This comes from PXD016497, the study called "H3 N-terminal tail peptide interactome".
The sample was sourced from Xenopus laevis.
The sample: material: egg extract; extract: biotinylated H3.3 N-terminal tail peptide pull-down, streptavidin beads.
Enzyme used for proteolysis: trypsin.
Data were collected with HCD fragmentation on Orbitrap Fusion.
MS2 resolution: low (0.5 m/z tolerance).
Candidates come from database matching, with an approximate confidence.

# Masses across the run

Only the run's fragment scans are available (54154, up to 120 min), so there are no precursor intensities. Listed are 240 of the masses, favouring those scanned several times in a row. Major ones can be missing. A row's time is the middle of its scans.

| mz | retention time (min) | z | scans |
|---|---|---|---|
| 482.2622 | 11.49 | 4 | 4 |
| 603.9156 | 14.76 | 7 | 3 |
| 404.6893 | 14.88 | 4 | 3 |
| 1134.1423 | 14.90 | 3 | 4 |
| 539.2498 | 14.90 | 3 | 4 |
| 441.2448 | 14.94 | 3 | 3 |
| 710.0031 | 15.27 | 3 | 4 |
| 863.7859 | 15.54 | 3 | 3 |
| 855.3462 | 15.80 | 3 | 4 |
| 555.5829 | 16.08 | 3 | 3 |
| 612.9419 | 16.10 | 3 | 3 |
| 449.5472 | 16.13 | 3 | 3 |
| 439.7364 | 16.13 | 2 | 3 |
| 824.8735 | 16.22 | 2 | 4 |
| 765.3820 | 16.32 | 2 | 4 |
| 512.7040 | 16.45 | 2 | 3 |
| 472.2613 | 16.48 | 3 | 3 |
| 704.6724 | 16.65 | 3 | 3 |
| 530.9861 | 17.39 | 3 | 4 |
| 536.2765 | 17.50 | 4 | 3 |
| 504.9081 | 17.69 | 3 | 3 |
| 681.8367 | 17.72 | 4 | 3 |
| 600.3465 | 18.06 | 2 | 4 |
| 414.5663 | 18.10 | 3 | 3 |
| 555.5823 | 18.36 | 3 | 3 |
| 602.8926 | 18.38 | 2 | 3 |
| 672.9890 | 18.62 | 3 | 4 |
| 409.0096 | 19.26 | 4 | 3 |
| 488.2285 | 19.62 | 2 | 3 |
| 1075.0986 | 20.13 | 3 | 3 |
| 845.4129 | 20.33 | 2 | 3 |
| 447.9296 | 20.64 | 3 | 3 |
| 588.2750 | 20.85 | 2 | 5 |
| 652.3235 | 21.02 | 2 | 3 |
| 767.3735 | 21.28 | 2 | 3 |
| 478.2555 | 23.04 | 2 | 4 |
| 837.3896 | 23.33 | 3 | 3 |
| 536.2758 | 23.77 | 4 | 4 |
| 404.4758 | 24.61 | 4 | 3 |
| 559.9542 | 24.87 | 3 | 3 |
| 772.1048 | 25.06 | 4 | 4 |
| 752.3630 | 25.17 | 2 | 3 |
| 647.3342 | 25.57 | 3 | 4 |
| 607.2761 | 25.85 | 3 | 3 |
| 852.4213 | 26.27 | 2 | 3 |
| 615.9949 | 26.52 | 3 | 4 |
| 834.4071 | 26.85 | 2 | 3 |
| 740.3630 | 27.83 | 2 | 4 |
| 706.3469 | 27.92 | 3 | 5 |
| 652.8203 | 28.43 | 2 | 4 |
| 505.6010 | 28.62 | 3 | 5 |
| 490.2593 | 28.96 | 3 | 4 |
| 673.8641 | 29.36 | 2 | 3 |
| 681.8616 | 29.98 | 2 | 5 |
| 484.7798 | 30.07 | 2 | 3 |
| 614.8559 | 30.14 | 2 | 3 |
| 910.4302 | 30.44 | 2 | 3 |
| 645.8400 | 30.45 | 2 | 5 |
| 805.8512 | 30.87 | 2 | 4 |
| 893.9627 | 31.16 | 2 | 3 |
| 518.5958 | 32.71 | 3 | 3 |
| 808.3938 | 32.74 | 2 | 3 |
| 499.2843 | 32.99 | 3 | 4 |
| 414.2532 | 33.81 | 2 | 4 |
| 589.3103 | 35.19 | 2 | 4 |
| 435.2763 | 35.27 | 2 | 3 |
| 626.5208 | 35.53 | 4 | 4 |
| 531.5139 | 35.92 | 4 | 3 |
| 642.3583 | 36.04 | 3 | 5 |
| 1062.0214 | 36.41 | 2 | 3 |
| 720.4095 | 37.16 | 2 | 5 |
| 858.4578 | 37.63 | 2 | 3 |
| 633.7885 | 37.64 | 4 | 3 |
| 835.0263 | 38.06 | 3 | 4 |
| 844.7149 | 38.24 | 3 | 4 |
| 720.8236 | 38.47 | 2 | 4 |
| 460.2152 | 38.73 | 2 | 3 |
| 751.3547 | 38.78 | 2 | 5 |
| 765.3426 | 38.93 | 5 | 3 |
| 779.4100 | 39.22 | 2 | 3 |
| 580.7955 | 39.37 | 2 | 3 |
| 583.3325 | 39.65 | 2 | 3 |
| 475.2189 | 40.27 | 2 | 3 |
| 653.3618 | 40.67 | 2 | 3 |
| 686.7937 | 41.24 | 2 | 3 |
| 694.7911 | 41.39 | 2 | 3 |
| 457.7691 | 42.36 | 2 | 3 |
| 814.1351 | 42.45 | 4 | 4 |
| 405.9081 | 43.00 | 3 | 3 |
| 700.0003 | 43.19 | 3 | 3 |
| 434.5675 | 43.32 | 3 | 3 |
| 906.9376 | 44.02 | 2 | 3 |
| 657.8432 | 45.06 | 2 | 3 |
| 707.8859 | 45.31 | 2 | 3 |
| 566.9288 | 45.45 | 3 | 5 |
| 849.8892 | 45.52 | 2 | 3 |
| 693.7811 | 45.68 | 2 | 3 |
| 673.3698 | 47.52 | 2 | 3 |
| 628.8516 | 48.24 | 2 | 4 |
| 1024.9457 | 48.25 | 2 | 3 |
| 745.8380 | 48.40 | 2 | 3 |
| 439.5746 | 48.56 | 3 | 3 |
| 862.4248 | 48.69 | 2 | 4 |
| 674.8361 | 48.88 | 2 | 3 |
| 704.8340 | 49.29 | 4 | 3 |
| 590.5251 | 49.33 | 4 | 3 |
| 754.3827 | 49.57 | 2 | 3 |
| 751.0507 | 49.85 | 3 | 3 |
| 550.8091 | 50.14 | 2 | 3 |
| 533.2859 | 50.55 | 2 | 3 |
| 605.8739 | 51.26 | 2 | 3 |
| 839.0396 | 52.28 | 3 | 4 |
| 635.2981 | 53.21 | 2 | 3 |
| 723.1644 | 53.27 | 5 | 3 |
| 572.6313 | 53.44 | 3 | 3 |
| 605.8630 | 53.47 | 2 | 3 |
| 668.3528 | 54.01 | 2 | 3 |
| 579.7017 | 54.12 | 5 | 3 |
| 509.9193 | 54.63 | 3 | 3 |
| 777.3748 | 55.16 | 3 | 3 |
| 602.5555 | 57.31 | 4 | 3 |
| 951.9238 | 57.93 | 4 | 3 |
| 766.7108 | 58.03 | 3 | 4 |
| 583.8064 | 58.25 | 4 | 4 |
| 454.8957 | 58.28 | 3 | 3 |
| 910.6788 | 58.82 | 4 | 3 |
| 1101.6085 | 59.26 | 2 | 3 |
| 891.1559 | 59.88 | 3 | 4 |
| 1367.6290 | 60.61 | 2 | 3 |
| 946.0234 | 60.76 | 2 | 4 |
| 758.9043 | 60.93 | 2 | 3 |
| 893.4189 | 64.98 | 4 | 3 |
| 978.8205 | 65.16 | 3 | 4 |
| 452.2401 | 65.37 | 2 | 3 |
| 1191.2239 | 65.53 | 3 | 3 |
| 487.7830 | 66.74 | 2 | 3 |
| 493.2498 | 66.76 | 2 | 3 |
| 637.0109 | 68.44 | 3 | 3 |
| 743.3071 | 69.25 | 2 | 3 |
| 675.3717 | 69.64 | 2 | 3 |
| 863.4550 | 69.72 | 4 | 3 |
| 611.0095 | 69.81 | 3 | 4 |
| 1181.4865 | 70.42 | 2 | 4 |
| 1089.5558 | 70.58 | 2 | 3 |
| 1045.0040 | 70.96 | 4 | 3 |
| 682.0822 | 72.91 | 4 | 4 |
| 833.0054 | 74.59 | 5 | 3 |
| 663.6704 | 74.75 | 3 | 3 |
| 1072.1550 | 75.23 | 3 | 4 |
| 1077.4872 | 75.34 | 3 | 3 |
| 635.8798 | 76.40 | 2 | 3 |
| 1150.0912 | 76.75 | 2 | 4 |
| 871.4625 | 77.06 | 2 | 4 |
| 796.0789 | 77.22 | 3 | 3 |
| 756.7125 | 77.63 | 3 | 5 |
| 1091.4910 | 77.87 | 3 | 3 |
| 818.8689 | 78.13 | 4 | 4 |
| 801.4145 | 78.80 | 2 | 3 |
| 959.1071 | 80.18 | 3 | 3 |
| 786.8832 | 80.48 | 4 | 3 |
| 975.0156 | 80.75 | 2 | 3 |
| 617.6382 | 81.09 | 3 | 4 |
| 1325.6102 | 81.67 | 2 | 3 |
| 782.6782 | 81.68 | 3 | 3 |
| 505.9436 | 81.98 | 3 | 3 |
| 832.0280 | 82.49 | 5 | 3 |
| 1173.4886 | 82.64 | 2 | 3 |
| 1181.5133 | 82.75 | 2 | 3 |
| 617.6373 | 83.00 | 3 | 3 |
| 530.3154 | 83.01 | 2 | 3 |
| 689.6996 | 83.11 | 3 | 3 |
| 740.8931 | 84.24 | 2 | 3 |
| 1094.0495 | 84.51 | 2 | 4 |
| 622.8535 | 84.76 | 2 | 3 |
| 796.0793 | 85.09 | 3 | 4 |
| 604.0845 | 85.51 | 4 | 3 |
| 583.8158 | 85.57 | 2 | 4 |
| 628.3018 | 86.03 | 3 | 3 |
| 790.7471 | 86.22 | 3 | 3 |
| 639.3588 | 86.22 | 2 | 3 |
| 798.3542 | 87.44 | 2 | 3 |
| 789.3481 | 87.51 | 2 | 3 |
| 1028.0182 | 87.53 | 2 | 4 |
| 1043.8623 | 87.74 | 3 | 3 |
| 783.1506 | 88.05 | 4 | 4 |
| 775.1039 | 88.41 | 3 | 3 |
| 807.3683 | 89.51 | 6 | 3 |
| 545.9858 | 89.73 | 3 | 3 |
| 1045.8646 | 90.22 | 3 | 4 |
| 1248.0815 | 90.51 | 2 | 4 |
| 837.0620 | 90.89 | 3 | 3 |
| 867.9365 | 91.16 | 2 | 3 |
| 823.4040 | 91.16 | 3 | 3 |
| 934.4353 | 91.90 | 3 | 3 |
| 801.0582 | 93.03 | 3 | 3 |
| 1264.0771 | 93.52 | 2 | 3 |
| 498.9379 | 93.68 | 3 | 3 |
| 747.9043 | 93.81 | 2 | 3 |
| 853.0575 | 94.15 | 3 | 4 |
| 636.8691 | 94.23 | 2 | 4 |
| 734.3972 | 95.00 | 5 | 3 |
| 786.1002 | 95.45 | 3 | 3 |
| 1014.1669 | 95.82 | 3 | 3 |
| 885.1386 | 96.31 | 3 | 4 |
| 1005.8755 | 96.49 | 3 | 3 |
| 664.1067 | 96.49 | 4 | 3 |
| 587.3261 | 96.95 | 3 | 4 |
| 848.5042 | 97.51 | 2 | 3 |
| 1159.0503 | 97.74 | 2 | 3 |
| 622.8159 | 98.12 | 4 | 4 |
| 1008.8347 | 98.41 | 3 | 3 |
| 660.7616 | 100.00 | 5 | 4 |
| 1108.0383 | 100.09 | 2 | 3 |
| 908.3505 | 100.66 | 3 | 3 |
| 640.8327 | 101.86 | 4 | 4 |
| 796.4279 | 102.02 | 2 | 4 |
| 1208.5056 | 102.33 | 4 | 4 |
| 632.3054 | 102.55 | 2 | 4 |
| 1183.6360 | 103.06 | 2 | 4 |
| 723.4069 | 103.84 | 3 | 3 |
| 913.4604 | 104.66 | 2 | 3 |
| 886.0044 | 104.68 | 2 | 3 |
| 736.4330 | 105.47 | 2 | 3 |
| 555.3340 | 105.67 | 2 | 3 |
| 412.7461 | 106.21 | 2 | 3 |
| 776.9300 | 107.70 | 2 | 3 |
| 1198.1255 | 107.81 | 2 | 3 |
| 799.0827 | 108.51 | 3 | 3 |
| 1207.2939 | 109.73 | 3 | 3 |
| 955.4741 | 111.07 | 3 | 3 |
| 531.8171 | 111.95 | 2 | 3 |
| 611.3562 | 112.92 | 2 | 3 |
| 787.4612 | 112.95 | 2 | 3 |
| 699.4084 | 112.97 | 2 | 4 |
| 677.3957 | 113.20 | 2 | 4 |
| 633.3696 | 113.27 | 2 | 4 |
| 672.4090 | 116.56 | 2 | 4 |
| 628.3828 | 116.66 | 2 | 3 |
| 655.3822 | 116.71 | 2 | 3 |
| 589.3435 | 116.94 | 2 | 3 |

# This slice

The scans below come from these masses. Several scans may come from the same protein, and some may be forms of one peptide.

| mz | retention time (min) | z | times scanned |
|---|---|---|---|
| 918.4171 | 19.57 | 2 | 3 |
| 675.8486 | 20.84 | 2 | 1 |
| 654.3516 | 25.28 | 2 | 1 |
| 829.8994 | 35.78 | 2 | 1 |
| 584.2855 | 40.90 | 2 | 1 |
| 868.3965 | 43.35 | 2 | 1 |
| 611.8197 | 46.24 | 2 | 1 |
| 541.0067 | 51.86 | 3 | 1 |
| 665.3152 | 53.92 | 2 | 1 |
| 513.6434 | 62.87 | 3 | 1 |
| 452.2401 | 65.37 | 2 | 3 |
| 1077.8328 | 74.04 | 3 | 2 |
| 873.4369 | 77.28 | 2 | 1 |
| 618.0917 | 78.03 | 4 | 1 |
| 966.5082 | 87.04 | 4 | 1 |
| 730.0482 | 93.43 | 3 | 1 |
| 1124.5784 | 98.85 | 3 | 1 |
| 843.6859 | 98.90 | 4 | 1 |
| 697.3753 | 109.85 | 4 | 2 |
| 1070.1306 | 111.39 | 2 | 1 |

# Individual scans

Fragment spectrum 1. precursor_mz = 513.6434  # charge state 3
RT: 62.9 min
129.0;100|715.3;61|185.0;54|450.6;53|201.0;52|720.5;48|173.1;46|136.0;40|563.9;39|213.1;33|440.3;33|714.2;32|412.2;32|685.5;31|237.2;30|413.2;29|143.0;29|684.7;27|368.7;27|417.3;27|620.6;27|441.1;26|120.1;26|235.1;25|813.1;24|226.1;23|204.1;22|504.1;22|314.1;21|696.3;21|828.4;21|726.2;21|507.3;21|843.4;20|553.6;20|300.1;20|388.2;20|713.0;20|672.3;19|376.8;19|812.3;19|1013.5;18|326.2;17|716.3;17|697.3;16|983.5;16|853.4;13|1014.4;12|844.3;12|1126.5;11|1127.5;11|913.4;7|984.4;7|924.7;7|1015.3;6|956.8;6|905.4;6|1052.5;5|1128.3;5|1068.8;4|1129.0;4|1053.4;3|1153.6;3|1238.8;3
Marked peaks:
- y2, 204.1
- y4, 388.2
- y7, 715.3
- y8, 843.4
- y9, 956.8
- y10, 1013.5
- y10 2+, 507.3
- y11, 1126.5
- y11 2+, 563.9
- y12 2+, 620.6
- y14 2+, 720.5
- b3, 300.1
- b7, 696.3
- y1-H2O, 129.0
- a2, 143.0
- y7 iso1, 716.3
- y8 iso1, 844.3
- y10 iso1, 1014.4
Peptide call: VAEILGIKPTELAGK
Certainty: firm
From: C2H2-type domain-containing protein (XELAEV_18028568mg, A0A974HHA0)

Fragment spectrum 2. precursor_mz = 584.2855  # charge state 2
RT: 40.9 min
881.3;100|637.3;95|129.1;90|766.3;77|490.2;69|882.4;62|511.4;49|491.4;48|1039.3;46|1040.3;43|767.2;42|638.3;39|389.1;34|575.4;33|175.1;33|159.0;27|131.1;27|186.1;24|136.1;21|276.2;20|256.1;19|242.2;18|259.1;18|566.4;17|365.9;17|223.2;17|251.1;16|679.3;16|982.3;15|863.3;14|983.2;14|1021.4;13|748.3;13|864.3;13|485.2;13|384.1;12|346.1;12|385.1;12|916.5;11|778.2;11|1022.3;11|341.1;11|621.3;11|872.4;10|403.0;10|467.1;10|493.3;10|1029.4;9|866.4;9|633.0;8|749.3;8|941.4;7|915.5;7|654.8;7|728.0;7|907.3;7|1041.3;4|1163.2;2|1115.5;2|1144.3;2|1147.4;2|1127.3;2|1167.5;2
Marked peaks:
- y1, 175.1
- y2, 276.2
- y3, 389.1
- y4, 490.2
- y5, 637.3
- y6, 766.3
- y7, 881.3
- y8, 982.3
- y9, 1039.3
- b2, 129.1
- b3, 186.1
- y6-H2O, 748.3
- y7-H2O, 863.3
- y9-H2O, 1021.4
- a4 or y2-NH3, 259.1
- b5-H2O or y6 2+, 384.1
- prec-H2O 2+, 575.4
- y5 iso1, 638.3
- y6 iso1, 767.2
- y7 iso1, 882.4
Peptide call: GAGTDEFTLTR
Certainty: firm
From: Annexin (anxa3.L, Q6GQ58)

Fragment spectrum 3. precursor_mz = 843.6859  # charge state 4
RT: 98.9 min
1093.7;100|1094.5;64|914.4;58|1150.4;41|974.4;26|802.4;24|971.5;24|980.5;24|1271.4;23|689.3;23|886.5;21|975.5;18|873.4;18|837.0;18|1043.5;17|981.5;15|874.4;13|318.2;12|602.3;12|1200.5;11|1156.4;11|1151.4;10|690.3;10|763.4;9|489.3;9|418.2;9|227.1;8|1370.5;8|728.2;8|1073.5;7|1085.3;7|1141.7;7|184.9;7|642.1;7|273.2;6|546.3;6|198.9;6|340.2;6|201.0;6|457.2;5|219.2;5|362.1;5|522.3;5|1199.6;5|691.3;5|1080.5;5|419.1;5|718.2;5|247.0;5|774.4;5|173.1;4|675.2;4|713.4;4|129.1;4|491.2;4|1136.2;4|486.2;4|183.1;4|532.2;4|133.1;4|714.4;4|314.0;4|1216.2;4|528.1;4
Marked peaks:
- y4, 418.2
- y5, 489.3
- y6, 602.3
- y7, 689.3
- y8, 802.4
- y9, 873.4
- y10, 974.4
- y11, 1073.5
- b14 2+, 763.4
- b15 2+, 837.0
- b16 2+, 886.5
- b18 2+, 980.5
- b20 2+, 1093.7
- b21 2+, 1150.4
- b22 2+, 1199.6
- b18-H2O 2+, 971.5
- y9 iso1, 874.4
- y10 iso1, 975.5
Peptide call: NFTGRNDANPETHAFVTSPEIVTALSIAGTLK
Certainty: firm
From: Aconitate hydratase, mitochondrial (aco2.S, Q6DKB9)

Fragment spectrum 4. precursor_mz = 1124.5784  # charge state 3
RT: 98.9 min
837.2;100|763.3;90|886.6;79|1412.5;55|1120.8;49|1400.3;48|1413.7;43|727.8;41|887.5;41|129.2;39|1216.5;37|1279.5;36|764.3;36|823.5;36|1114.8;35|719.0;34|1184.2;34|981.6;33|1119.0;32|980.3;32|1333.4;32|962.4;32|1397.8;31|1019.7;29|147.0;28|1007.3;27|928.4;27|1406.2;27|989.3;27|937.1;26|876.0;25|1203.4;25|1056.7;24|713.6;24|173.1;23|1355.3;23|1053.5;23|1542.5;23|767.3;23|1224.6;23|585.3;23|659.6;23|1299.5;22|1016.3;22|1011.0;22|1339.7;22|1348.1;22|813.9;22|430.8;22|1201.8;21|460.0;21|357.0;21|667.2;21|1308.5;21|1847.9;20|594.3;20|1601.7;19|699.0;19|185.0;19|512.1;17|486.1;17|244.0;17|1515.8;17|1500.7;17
The same neutral mass as scan 3, at another charge and at about the same time. Shared peaks include scan 3's b14 2+, b15 2+, b16 2+ and b18 2+.
Marked peaks:
- y1, 147.0
- y14, 1412.5
- b11, 1216.5
- b12 2+, 659.6
- b13 2+, 727.8
- b14 2+, 763.3
- b15 2+, 837.2
- b16 2+, 886.6
- b17 2+, 937.1
- b18 2+, 980.3
- b21 3+, 767.3
- y1-H2O, 129.2
- y11-NH3, 1056.7
- b2-H2O, 244.0
- b12-H2O, 1299.5
- b17-NH3 2+ or b17-H2O 2+, 928.4
- y14 iso1, 1413.7
Peptide call: NFTGRNDANPETHAFVTSPEIVTALSIAGTLK
Certainty: good
From: Aconitate hydratase, mitochondrial (aco2.S, Q6DKB9)

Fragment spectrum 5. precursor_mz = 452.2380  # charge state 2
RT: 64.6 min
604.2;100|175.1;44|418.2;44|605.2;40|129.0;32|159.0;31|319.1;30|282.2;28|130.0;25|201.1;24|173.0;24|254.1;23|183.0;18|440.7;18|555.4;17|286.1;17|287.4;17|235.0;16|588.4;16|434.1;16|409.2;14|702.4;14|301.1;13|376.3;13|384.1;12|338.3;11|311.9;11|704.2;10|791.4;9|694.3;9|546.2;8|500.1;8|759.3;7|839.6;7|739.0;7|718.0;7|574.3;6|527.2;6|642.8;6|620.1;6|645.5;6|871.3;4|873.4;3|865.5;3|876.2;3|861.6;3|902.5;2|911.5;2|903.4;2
Marked peaks:
- y1, 175.1
- y3, 319.1
- y4, 418.2
- y5, 604.2
- b2, 201.1
- y3-H2O, 301.1
- b2-H2O, 183.0
- b3-H2O, 282.2
- a2, 173.0
- Imm-W, 159.0
- y5 iso1, 605.2
Peptide call: (ac)-ASVWVGSR
Certainty: firm
From: Annexin (anxa3.L, Q6GQ58)

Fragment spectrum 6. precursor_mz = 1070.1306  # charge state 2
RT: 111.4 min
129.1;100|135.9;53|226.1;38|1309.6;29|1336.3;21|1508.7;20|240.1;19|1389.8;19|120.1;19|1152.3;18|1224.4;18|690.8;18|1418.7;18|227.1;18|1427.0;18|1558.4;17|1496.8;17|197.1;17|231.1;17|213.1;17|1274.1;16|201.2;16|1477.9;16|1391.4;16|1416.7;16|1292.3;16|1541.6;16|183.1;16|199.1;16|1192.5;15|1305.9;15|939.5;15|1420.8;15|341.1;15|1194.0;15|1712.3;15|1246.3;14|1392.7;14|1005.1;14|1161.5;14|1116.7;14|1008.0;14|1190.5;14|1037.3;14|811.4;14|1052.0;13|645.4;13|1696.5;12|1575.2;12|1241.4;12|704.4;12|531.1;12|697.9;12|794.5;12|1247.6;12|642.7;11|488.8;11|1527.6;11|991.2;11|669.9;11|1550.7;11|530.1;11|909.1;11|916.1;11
Marked peaks: no assignments
Peptide call: unassigned

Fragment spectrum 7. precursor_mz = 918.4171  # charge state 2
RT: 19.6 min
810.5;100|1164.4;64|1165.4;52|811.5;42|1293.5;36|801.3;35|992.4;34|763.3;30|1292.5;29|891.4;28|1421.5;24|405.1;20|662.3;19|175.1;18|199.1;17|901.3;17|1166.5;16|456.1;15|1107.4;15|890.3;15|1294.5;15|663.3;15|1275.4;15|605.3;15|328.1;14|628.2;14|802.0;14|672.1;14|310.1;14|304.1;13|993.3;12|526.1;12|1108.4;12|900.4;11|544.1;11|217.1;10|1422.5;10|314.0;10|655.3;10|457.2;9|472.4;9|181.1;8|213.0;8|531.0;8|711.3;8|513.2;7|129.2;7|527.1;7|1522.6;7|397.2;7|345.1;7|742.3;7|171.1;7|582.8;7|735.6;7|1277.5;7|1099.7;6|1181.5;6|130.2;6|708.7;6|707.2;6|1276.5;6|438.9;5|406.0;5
Marked peaks:
- y1, 175.1
- y2, 304.1
- y3, 405.1
- y5, 605.3
- y6, 662.3
- y7, 763.3
- y8, 891.4
- y9, 992.4
- y10, 1107.4
- y11, 1164.4
- y11 2+, 582.8
- y12, 1292.5
- y13, 1421.5
- y14, 1522.6
- y15 2+, 810.5
- b2, 217.1
- b3, 314.0
- b5, 544.1
- b6, 672.1
- y15-H2O 2+, 801.3
- b2-H2O, 199.1
- b4-H2O, 397.2
- b5-H2O, 526.1
- y13 2+ or b7-H2O, 711.3
- y3 iso1, 406.0
- y9 iso1, 993.3
- y10 iso1, 1108.4
- y11 iso1, 1165.4
- y13 iso1, 1422.5
Peptide call: TDPTEQGDTQTGTVTER
Certainty: firm
From: A-kinase anchor protein 2 C-terminal domain-containing protein (XELAEV_18019107mg, A0A974DGY5)

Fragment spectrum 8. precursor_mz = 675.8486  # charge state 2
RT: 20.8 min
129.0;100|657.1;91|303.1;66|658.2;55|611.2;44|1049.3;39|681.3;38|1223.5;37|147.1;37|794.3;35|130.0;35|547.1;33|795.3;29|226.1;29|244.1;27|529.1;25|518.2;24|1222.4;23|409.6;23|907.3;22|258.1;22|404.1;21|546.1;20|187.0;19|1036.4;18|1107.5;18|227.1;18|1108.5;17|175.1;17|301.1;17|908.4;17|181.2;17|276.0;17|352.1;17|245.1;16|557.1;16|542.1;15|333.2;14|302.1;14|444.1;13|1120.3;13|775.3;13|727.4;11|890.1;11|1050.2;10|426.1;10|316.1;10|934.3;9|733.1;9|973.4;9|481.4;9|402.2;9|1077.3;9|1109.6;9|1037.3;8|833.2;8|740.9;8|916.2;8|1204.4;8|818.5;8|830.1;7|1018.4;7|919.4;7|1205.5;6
Marked peaks:
- y1, 147.1
- y2, 276.0
- y3, 333.2
- y4, 404.1
- y5, 518.2
- y6, 681.3
- y7, 794.3
- y8, 907.3
- y9, 1036.4
- y10, 1107.5
- y11, 1222.4
- b2, 244.1
- b4, 444.1
- b5, 557.1
- y1-H2O, 129.0
- y2-H2O, 258.1
- y3-NH3, 316.1
- b2-H2O, 226.1
- b4-H2O, 426.1
- a8, 919.4
- y9 iso1, 1037.3
Peptide call: KDAEILYNAGEK
Certainty: firm
From: Annexin (anxa3.L, Q6GQ58)

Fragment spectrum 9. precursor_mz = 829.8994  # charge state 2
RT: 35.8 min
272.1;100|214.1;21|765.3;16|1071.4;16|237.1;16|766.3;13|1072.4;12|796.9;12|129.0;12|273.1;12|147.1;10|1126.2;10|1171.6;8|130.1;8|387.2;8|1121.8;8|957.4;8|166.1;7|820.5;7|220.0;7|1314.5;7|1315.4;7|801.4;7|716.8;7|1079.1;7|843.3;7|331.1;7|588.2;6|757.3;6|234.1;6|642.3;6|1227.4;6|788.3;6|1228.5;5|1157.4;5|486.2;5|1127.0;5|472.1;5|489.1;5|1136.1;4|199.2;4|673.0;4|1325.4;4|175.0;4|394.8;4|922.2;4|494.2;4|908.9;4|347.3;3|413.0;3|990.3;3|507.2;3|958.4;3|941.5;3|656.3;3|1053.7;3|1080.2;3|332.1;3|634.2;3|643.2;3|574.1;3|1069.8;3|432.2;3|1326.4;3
Marked peaks:
- y1, 175.0
- y2, 272.1
- y3, 387.2
- y4, 486.2
- y6, 642.3
- y8, 843.3
- y9, 957.4
- y10, 1071.4
- y12, 1227.4
- y13, 1314.5
- b2, 214.1
- b4, 432.2
- b5, 489.1
- b6, 588.2
- b5-NH3, 472.1
- a8, 788.3
- y6 iso1, 643.2
- y9 iso1, 958.4
- y10 iso1, 1072.4
- y12 iso1, 1228.5
- y13 iso1, 1315.4
Peptide call: VNMSGVNNSNGVVDPR
Certainty: firm
From: a variant or close relative of Ubiquitin-conjugating enzyme E2 variant 2 (ube2v2.L, A0A8J0VHK7)

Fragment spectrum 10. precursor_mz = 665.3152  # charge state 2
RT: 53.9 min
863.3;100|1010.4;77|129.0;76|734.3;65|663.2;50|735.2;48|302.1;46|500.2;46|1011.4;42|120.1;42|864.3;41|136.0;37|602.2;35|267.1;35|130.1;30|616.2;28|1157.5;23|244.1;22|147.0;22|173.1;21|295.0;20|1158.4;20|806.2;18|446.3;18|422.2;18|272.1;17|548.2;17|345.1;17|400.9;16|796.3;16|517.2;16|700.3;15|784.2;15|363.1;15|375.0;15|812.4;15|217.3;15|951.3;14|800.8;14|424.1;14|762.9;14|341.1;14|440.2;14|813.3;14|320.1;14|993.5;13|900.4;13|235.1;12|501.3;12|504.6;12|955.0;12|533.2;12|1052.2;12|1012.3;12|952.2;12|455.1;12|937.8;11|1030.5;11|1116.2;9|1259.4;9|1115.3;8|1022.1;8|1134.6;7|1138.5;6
Marked peaks:
- y2, 272.1
- y5, 500.2
- y6, 663.2
- y7, 734.3
- y8, 863.3
- y9, 1010.4
- y10, 1157.5
- b2, 173.1
- b3, 320.1
- b3-H2O, 302.1
- b11-NH3, 1138.5
- Imm-F, 120.1
- Imm-Y, 136.0
- y5 iso1, 501.3
- y8 iso1, 864.3
- y9 iso1, 1011.4
- y10 iso1, 1158.4
Peptide call: ATFFEAYGNGPR
Certainty: firm
From: Small ribosomal subunit protein mS23 (LOC108708365, A0A8J0UI92)

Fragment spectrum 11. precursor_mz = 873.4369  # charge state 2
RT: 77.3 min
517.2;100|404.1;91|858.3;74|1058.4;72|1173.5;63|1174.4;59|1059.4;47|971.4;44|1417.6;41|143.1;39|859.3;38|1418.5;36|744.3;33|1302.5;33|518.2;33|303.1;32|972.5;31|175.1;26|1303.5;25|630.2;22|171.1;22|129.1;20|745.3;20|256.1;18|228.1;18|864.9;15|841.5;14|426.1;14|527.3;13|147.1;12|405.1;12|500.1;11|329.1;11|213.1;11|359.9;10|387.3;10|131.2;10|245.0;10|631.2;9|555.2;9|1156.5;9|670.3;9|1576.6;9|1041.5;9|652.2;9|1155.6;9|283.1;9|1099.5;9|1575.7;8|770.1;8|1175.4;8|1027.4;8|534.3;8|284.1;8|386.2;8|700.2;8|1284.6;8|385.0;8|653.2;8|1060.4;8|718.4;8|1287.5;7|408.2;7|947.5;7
Marked peaks:
- y1, 175.1
- y2, 303.1
- y3, 404.1
- y4, 517.2
- y5, 630.2
- y6, 744.3
- y7, 858.3
- y8, 971.4
- y9, 1058.4
- y10, 1173.5
- y11, 1302.5
- y12, 1417.6
- y14, 1575.7
- b2, 171.1
- b3, 228.1
- b4, 329.1
- y3-H2O, 386.2
- y4-NH3, 500.1
- y9-NH3, 1041.5
- y10-H2O, 1155.6
- y10-NH3, 1156.5
- y11-H2O, 1284.6
- b5-H2O, 426.1
- b6-H2O, 555.2
- a2, 143.1
- y3 iso1, 405.1
- y4 iso1, 518.2
- y5 iso1, 631.2
- y6 iso1, 745.3
- y7 iso1, 859.3
- y8 iso1, 972.5
- y9 iso1, 1059.4
- y10 iso1, 1174.4
- y11 iso1, 1303.5
- y12 iso1, 1418.5
- y14 iso1, 1576.6
Peptide call: GLGTDEDSLNNILTQR
Certainty: firm
From: Annexin (anxa3.L, Q6GQ58)

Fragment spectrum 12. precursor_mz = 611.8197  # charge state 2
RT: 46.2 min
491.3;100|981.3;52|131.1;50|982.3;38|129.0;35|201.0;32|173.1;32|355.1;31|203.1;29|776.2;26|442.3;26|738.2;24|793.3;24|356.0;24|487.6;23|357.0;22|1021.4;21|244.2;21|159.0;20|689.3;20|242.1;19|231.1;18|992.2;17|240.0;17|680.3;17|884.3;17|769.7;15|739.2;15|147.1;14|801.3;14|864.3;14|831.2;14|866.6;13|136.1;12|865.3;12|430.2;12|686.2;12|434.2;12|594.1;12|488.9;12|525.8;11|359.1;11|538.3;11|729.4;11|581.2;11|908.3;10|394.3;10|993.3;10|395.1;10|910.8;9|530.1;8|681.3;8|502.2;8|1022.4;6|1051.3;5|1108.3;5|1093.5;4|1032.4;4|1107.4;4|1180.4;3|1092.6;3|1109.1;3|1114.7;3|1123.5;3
Marked peaks:
- y1, 147.1
- y2, 244.2
- y7 2+, 394.3
- y8, 884.3
- y9, 981.3
- y9 2+, 491.3
- b2, 242.1
- y1-H2O, 129.0
- y10-NH3, 1092.6
- y9 iso1, 982.3
Peptide call: LQPPDADELPK
Certainty: good
From: Aconitate hydratase, mitochondrial (aco2.S, Q6DKB9)

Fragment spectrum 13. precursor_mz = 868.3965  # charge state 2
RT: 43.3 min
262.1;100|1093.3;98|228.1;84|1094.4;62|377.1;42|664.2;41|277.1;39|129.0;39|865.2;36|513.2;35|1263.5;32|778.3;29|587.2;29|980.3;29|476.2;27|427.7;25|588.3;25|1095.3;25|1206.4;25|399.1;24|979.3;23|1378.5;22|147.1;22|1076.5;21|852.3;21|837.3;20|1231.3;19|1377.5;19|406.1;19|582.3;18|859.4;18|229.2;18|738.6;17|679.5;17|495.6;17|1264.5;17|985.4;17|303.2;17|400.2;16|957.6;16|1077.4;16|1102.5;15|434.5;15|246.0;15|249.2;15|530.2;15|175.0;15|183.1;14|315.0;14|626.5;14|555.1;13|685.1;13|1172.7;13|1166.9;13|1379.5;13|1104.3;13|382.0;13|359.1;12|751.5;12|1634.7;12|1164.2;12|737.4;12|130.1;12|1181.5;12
Marked peaks:
- y1, 175.0
- y2, 262.1
- y3, 377.1
- y4, 476.2
- y6, 664.2
- y7, 778.3
- y8, 865.2
- y9, 979.3
- y10, 1093.3
- y11, 1206.4
- y12, 1263.5
- y13, 1377.5
- b2, 228.1
- b3, 359.1
- b5, 530.2
- b5-NH3, 513.2
- prec-H2O 2+, 859.4
- y10 iso1, 1094.4
- y12 iso1, 1264.5
Peptide call: INMNGINNSNGMVDSR
Certainty: firm
From: Ubiquitin-conjugating enzyme E2 variant 2 (ube2v2.L, A0A8J0VHK7)

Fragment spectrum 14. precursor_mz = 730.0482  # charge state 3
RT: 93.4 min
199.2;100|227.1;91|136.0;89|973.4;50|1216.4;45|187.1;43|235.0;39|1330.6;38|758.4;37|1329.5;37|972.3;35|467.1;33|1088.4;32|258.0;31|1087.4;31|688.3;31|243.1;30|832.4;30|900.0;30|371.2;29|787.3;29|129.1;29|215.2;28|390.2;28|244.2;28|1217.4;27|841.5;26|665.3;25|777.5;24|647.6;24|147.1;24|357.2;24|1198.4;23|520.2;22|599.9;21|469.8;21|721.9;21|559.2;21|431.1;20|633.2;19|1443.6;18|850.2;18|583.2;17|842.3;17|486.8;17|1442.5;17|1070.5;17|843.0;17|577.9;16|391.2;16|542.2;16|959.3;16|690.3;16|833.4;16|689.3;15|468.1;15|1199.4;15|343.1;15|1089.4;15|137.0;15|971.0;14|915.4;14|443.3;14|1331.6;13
Marked peaks:
- y1, 147.1
- y3, 431.1
- y4, 559.2
- y5, 688.3
- y6, 787.3
- y7, 915.4
- y8, 972.3
- y9, 1087.4
- y10, 1216.4
- y11, 1329.5
- y11 2+, 665.3
- y12, 1442.5
- y12 2+, 721.9
- y14 2+, 850.2
- y15 2+, 900.0
- b2, 227.1
- b3, 390.2
- a2, 199.2
- y8 2+ or b8 2+, 486.8
- y4-NH3 or b9-H2O 2+, 542.2
- b7-NH3 or y14-NH3 2+, 842.3
- y10-H2O or b10-H2O, 1198.4
- Imm-Y, 136.0
- y5 iso1, 689.3
- y10 iso1, 1217.4
- y11 iso1, 1330.6
- y12 iso1, 1443.6
Peptide call: LLYVQELLEDGQVEQFHK
Certainty: firm
From: Actin-related protein 5 (actr5.S, A0A974H0R2)

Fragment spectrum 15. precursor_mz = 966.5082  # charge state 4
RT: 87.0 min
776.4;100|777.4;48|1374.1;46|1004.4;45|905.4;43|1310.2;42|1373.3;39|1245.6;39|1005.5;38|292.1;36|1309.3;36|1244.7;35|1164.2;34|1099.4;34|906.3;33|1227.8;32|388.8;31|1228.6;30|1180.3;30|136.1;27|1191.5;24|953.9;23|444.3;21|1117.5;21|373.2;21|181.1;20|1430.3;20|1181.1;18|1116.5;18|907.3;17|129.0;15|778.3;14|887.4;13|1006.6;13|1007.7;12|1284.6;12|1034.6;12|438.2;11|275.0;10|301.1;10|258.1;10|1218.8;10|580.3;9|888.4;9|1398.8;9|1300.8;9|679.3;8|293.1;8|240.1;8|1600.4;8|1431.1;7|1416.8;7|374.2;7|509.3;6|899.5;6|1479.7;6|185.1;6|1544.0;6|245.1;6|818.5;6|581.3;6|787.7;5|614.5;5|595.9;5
Marked peaks: no assignments
Peptide call: unknown

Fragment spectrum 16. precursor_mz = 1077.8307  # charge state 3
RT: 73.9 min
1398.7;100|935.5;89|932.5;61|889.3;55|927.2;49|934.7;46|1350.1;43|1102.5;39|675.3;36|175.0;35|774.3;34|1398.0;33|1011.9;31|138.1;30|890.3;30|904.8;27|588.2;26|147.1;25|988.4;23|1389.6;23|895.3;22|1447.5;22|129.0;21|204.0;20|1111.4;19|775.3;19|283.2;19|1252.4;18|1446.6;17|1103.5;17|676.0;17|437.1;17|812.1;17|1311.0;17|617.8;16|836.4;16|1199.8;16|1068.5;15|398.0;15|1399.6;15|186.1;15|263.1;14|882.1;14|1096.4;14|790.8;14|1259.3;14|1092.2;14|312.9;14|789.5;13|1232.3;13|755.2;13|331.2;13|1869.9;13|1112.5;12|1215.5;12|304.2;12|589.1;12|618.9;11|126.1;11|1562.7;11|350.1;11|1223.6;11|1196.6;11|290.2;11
Marked peaks:
- y5, 588.2
- y6, 675.3
- y7, 774.3
- y8, 889.3
- y9, 988.4
- y10, 1102.5
- y11, 1215.5
- y13, 1389.6
- y14, 1446.6
- y18 2+, 934.7
- y22 2+, 1199.8
- y26 2+, 1398.0
- y26 3+, 932.5
- b4, 437.1
- b15 2+, 836.4
- b3-H2O, 304.2
- a2, 147.1
- y1 or b2, 175.0
- y5 iso1, 589.1
- y7 iso1, 775.3
- y8 iso1, 890.3
- y10 iso1, 1103.5
Peptide call: SSFDPGQDTYQHPPIDGSSLNVDVSPTSQR
Certainty: firm
From: Aconitate hydratase, mitochondrial (aco2.S, Q6DKB9)

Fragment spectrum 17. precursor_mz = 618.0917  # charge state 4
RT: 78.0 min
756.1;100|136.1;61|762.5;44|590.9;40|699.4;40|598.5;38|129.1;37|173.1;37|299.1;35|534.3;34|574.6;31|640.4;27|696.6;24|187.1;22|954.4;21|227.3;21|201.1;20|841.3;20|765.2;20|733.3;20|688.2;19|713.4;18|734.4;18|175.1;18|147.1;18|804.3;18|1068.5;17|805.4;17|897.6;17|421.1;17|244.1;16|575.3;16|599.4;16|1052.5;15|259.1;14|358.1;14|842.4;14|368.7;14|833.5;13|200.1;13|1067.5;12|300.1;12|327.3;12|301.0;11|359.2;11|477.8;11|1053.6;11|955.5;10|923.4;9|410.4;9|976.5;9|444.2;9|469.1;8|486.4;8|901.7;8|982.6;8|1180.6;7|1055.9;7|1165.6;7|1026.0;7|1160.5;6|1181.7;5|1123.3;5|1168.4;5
Marked peaks:
- y1, 175.1
- y3 2+, 201.1
- y5, 575.3
- y7, 841.3
- y7 2+, 421.1
- y8, 954.4
- y8 2+, 477.8
- y9, 1067.5
- y9 2+, 534.3
- y10, 1180.6
- y10 2+, 590.9
- y15 2+, 833.5
- y21 3+, 762.5
- b3, 299.1
- b7, 733.3
- b8, 804.3
- b19-H2O 2+, 982.6
- b20-H2O 2+, 1026.0
- a4 or b7-H2O 2+, 358.1
- y7 iso1, 842.4
- y8 iso1, 955.5
- y10 iso1, 1181.7
Peptide call: KGLSFAEANGSNIILIEHSSLLR
Certainty: firm
From: A-kinase anchor protein 2 C-terminal domain-containing protein (XELAEV_18019107mg, A0A974DGY5)

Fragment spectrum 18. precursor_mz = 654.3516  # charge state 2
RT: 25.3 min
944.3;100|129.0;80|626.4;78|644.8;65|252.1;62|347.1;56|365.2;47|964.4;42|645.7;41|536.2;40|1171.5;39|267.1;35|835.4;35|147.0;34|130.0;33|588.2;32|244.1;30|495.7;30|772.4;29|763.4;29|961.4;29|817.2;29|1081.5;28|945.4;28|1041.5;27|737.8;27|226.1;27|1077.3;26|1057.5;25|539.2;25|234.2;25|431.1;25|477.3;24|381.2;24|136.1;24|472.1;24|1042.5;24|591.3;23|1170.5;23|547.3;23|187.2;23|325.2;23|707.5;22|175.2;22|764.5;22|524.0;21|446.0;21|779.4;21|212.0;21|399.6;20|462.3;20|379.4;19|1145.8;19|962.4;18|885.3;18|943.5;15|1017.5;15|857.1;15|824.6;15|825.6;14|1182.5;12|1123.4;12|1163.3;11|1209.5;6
Marked peaks:
- y1, 147.0
- y2, 234.2
- y3, 347.1
- y5, 547.3
- y7, 772.4
- y8, 885.3
- y10, 1041.5
- y11, 1170.5
- b2, 267.1
- b5, 536.2
- b7 2+, 381.2
- b9, 961.4
- y1-H2O, 129.0
- b10-NH3, 1057.5
- b9 iso1, 962.4
Peptide call: HEGVLPQEAISK
Certainty: firm
From: C2H2-type domain-containing protein (XELAEV_18028568mg, A0A974HHA0)

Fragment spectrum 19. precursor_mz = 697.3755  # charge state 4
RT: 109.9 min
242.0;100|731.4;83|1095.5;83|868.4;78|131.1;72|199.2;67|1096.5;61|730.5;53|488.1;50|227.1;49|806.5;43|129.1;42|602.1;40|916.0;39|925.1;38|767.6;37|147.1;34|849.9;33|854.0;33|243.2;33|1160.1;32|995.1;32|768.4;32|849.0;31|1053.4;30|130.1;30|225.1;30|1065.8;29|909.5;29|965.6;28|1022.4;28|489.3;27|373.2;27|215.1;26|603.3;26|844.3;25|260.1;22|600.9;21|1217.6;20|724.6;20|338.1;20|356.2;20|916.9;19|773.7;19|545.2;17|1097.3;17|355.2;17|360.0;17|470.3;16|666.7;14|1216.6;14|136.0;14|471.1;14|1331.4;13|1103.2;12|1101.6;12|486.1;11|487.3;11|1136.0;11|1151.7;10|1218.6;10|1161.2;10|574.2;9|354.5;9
Marked peaks:
- y1, 147.1
- y2, 260.1
- y3, 373.2
- y9, 1101.6
- y15 2+, 916.0
- y18 2+, 1095.5
- y19 2+, 1160.1
- y19 3+, 773.7
- b2, 242.0
- b3, 355.2
- y1-H2O, 129.1
- y3-NH3, 356.2
- b2-NH3, 225.1
- b3-NH3, 338.1
- y10 or y20 2+, 1216.6
Peptide call: LQLLEPFDKWDGKDLENMQILIK
Certainty: firm
From: Aconitate hydratase, mitochondrial (aco2.S, Q6DKB9)

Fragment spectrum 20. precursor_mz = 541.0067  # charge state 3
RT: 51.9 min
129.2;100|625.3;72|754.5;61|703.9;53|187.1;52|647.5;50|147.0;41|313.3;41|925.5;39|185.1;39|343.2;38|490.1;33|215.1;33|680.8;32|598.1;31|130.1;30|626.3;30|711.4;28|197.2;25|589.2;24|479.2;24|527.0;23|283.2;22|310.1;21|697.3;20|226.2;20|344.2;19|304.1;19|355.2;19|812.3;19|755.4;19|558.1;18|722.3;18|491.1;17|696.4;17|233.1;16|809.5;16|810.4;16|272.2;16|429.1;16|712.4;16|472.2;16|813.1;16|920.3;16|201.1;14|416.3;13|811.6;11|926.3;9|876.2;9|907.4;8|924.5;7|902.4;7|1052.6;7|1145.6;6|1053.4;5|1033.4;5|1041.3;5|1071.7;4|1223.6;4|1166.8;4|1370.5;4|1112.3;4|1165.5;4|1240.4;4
Marked peaks:
- y1, 147.0
- y3, 343.2
- y6, 625.3
- y6 2+, 313.3
- y7, 696.4
- y8, 809.5
- y9, 924.5
- y10, 1052.6
- y10 2+, 527.0
- y11, 1165.5
- y13 2+, 647.5
- y14 2+, 703.9
- y15 2+, 754.5
- b2, 215.1
- b7, 697.3
- b8, 812.3
- b9, 925.5
- b2-H2O, 197.2
- b3-H2O, 310.1
- a2, 187.1
- y6 iso1, 626.3
- b9 iso1, 926.3
- y10 iso1, 1053.4
Peptide call: ITLAGLKDLAPGKPVK
Certainty: firm
From: Aconitate hydratase, mitochondrial (aco2.S, Q6DKB9)

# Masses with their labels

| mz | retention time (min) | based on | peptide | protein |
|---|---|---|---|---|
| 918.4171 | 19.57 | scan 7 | TDPTEQGDTQTGTVTER | A-kinase anchor protein 2 C-terminal domain-containing protein (A0A974DGY5) |
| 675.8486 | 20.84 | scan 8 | KDAEILYNAGEK | anxa3.L |
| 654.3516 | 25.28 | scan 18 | HEGVLPQEAISK | C2H2-type domain-containing protein (A0A974HHA0) |
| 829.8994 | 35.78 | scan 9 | VNMSGVNNSNGVVDPR | a variant or close relative of ube2v2.L |
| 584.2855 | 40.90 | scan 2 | GAGTDEFTLTR | anxa3.L |
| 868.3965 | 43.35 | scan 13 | INMNGINNSNGMVDSR | ube2v2.L |
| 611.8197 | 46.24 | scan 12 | LQPPDADELPK | aco2.S |
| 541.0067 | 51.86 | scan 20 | ITLAGLKDLAPGKPVK | aco2.S |
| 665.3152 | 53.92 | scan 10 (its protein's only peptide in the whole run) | ATFFEAYGNGPR | Small ribosomal subunit protein mS23 (A0A8J0UI92) (rests on one peptide) |
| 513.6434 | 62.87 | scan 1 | VAEILGIKPTELAGK | C2H2-type domain-containing protein (A0A974HHA0) |
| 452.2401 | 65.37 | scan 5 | (ac)-ASVWVGSR | anxa3.L |
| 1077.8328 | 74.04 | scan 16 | SSFDPGQDTYQHPPIDGSSLNVDVSPTSQR | aco2.S |
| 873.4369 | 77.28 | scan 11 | GLGTDEDSLNNILTQR | anxa3.L |
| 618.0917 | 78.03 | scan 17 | KGLSFAEANGSNIILIEHSSLLR | A-kinase anchor protein 2 C-terminal domain-containing protein (A0A974DGY5) |
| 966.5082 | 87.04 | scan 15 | unlabelled | - |
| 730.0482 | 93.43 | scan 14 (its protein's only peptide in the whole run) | LLYVQELLEDGQVEQFHK | actr5.S (rests on one peptide) |
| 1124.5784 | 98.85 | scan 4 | NFTGRNDANPETHAFVTSPEIVTALSIAGTLK | aco2.S |
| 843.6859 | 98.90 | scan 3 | NFTGRNDANPETHAFVTSPEIVTALSIAGTLK | aco2.S |
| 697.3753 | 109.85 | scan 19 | LQLLEPFDKWDGKDLENMQILIK | aco2.S |
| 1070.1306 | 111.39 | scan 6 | unlabelled | - |

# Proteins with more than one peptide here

- Scans 1 and 18: 2 peptides of C2H2-type domain-containing protein (XELAEV_18028568mg, A0A974HHA0). These scans cover residues 883-897 and 1392-1403 of its 1912 residues.
- Scans 2, 5, 8 and 11: 4 peptides of Annexin (anxa3.L, Q6GQ58). These scans cover residues 2-9, 33-48, 177-188 and 264-274 of its 323 residues.
- Scans 3, 4, 12, 16, 19 and 20: 5 peptides of Aconitate hydratase, mitochondrial (aco2.S, Q6DKB9). These scans cover residues 477-508, 526-589 and 726-741 of its 782 residues.
- Scans 7 and 17: 2 peptides of A-kinase anchor protein 2 C-terminal domain-containing protein (XELAEV_18019107mg, A0A974DGY5). These scans cover residues 401-417 and 580-602 of its 751 residues.
- Scans 9 and 13: 2 peptides of Ubiquitin-conjugating enzyme E2 variant 2 (ube2v2.L, A0A8J0VHK7) or of its close relatives.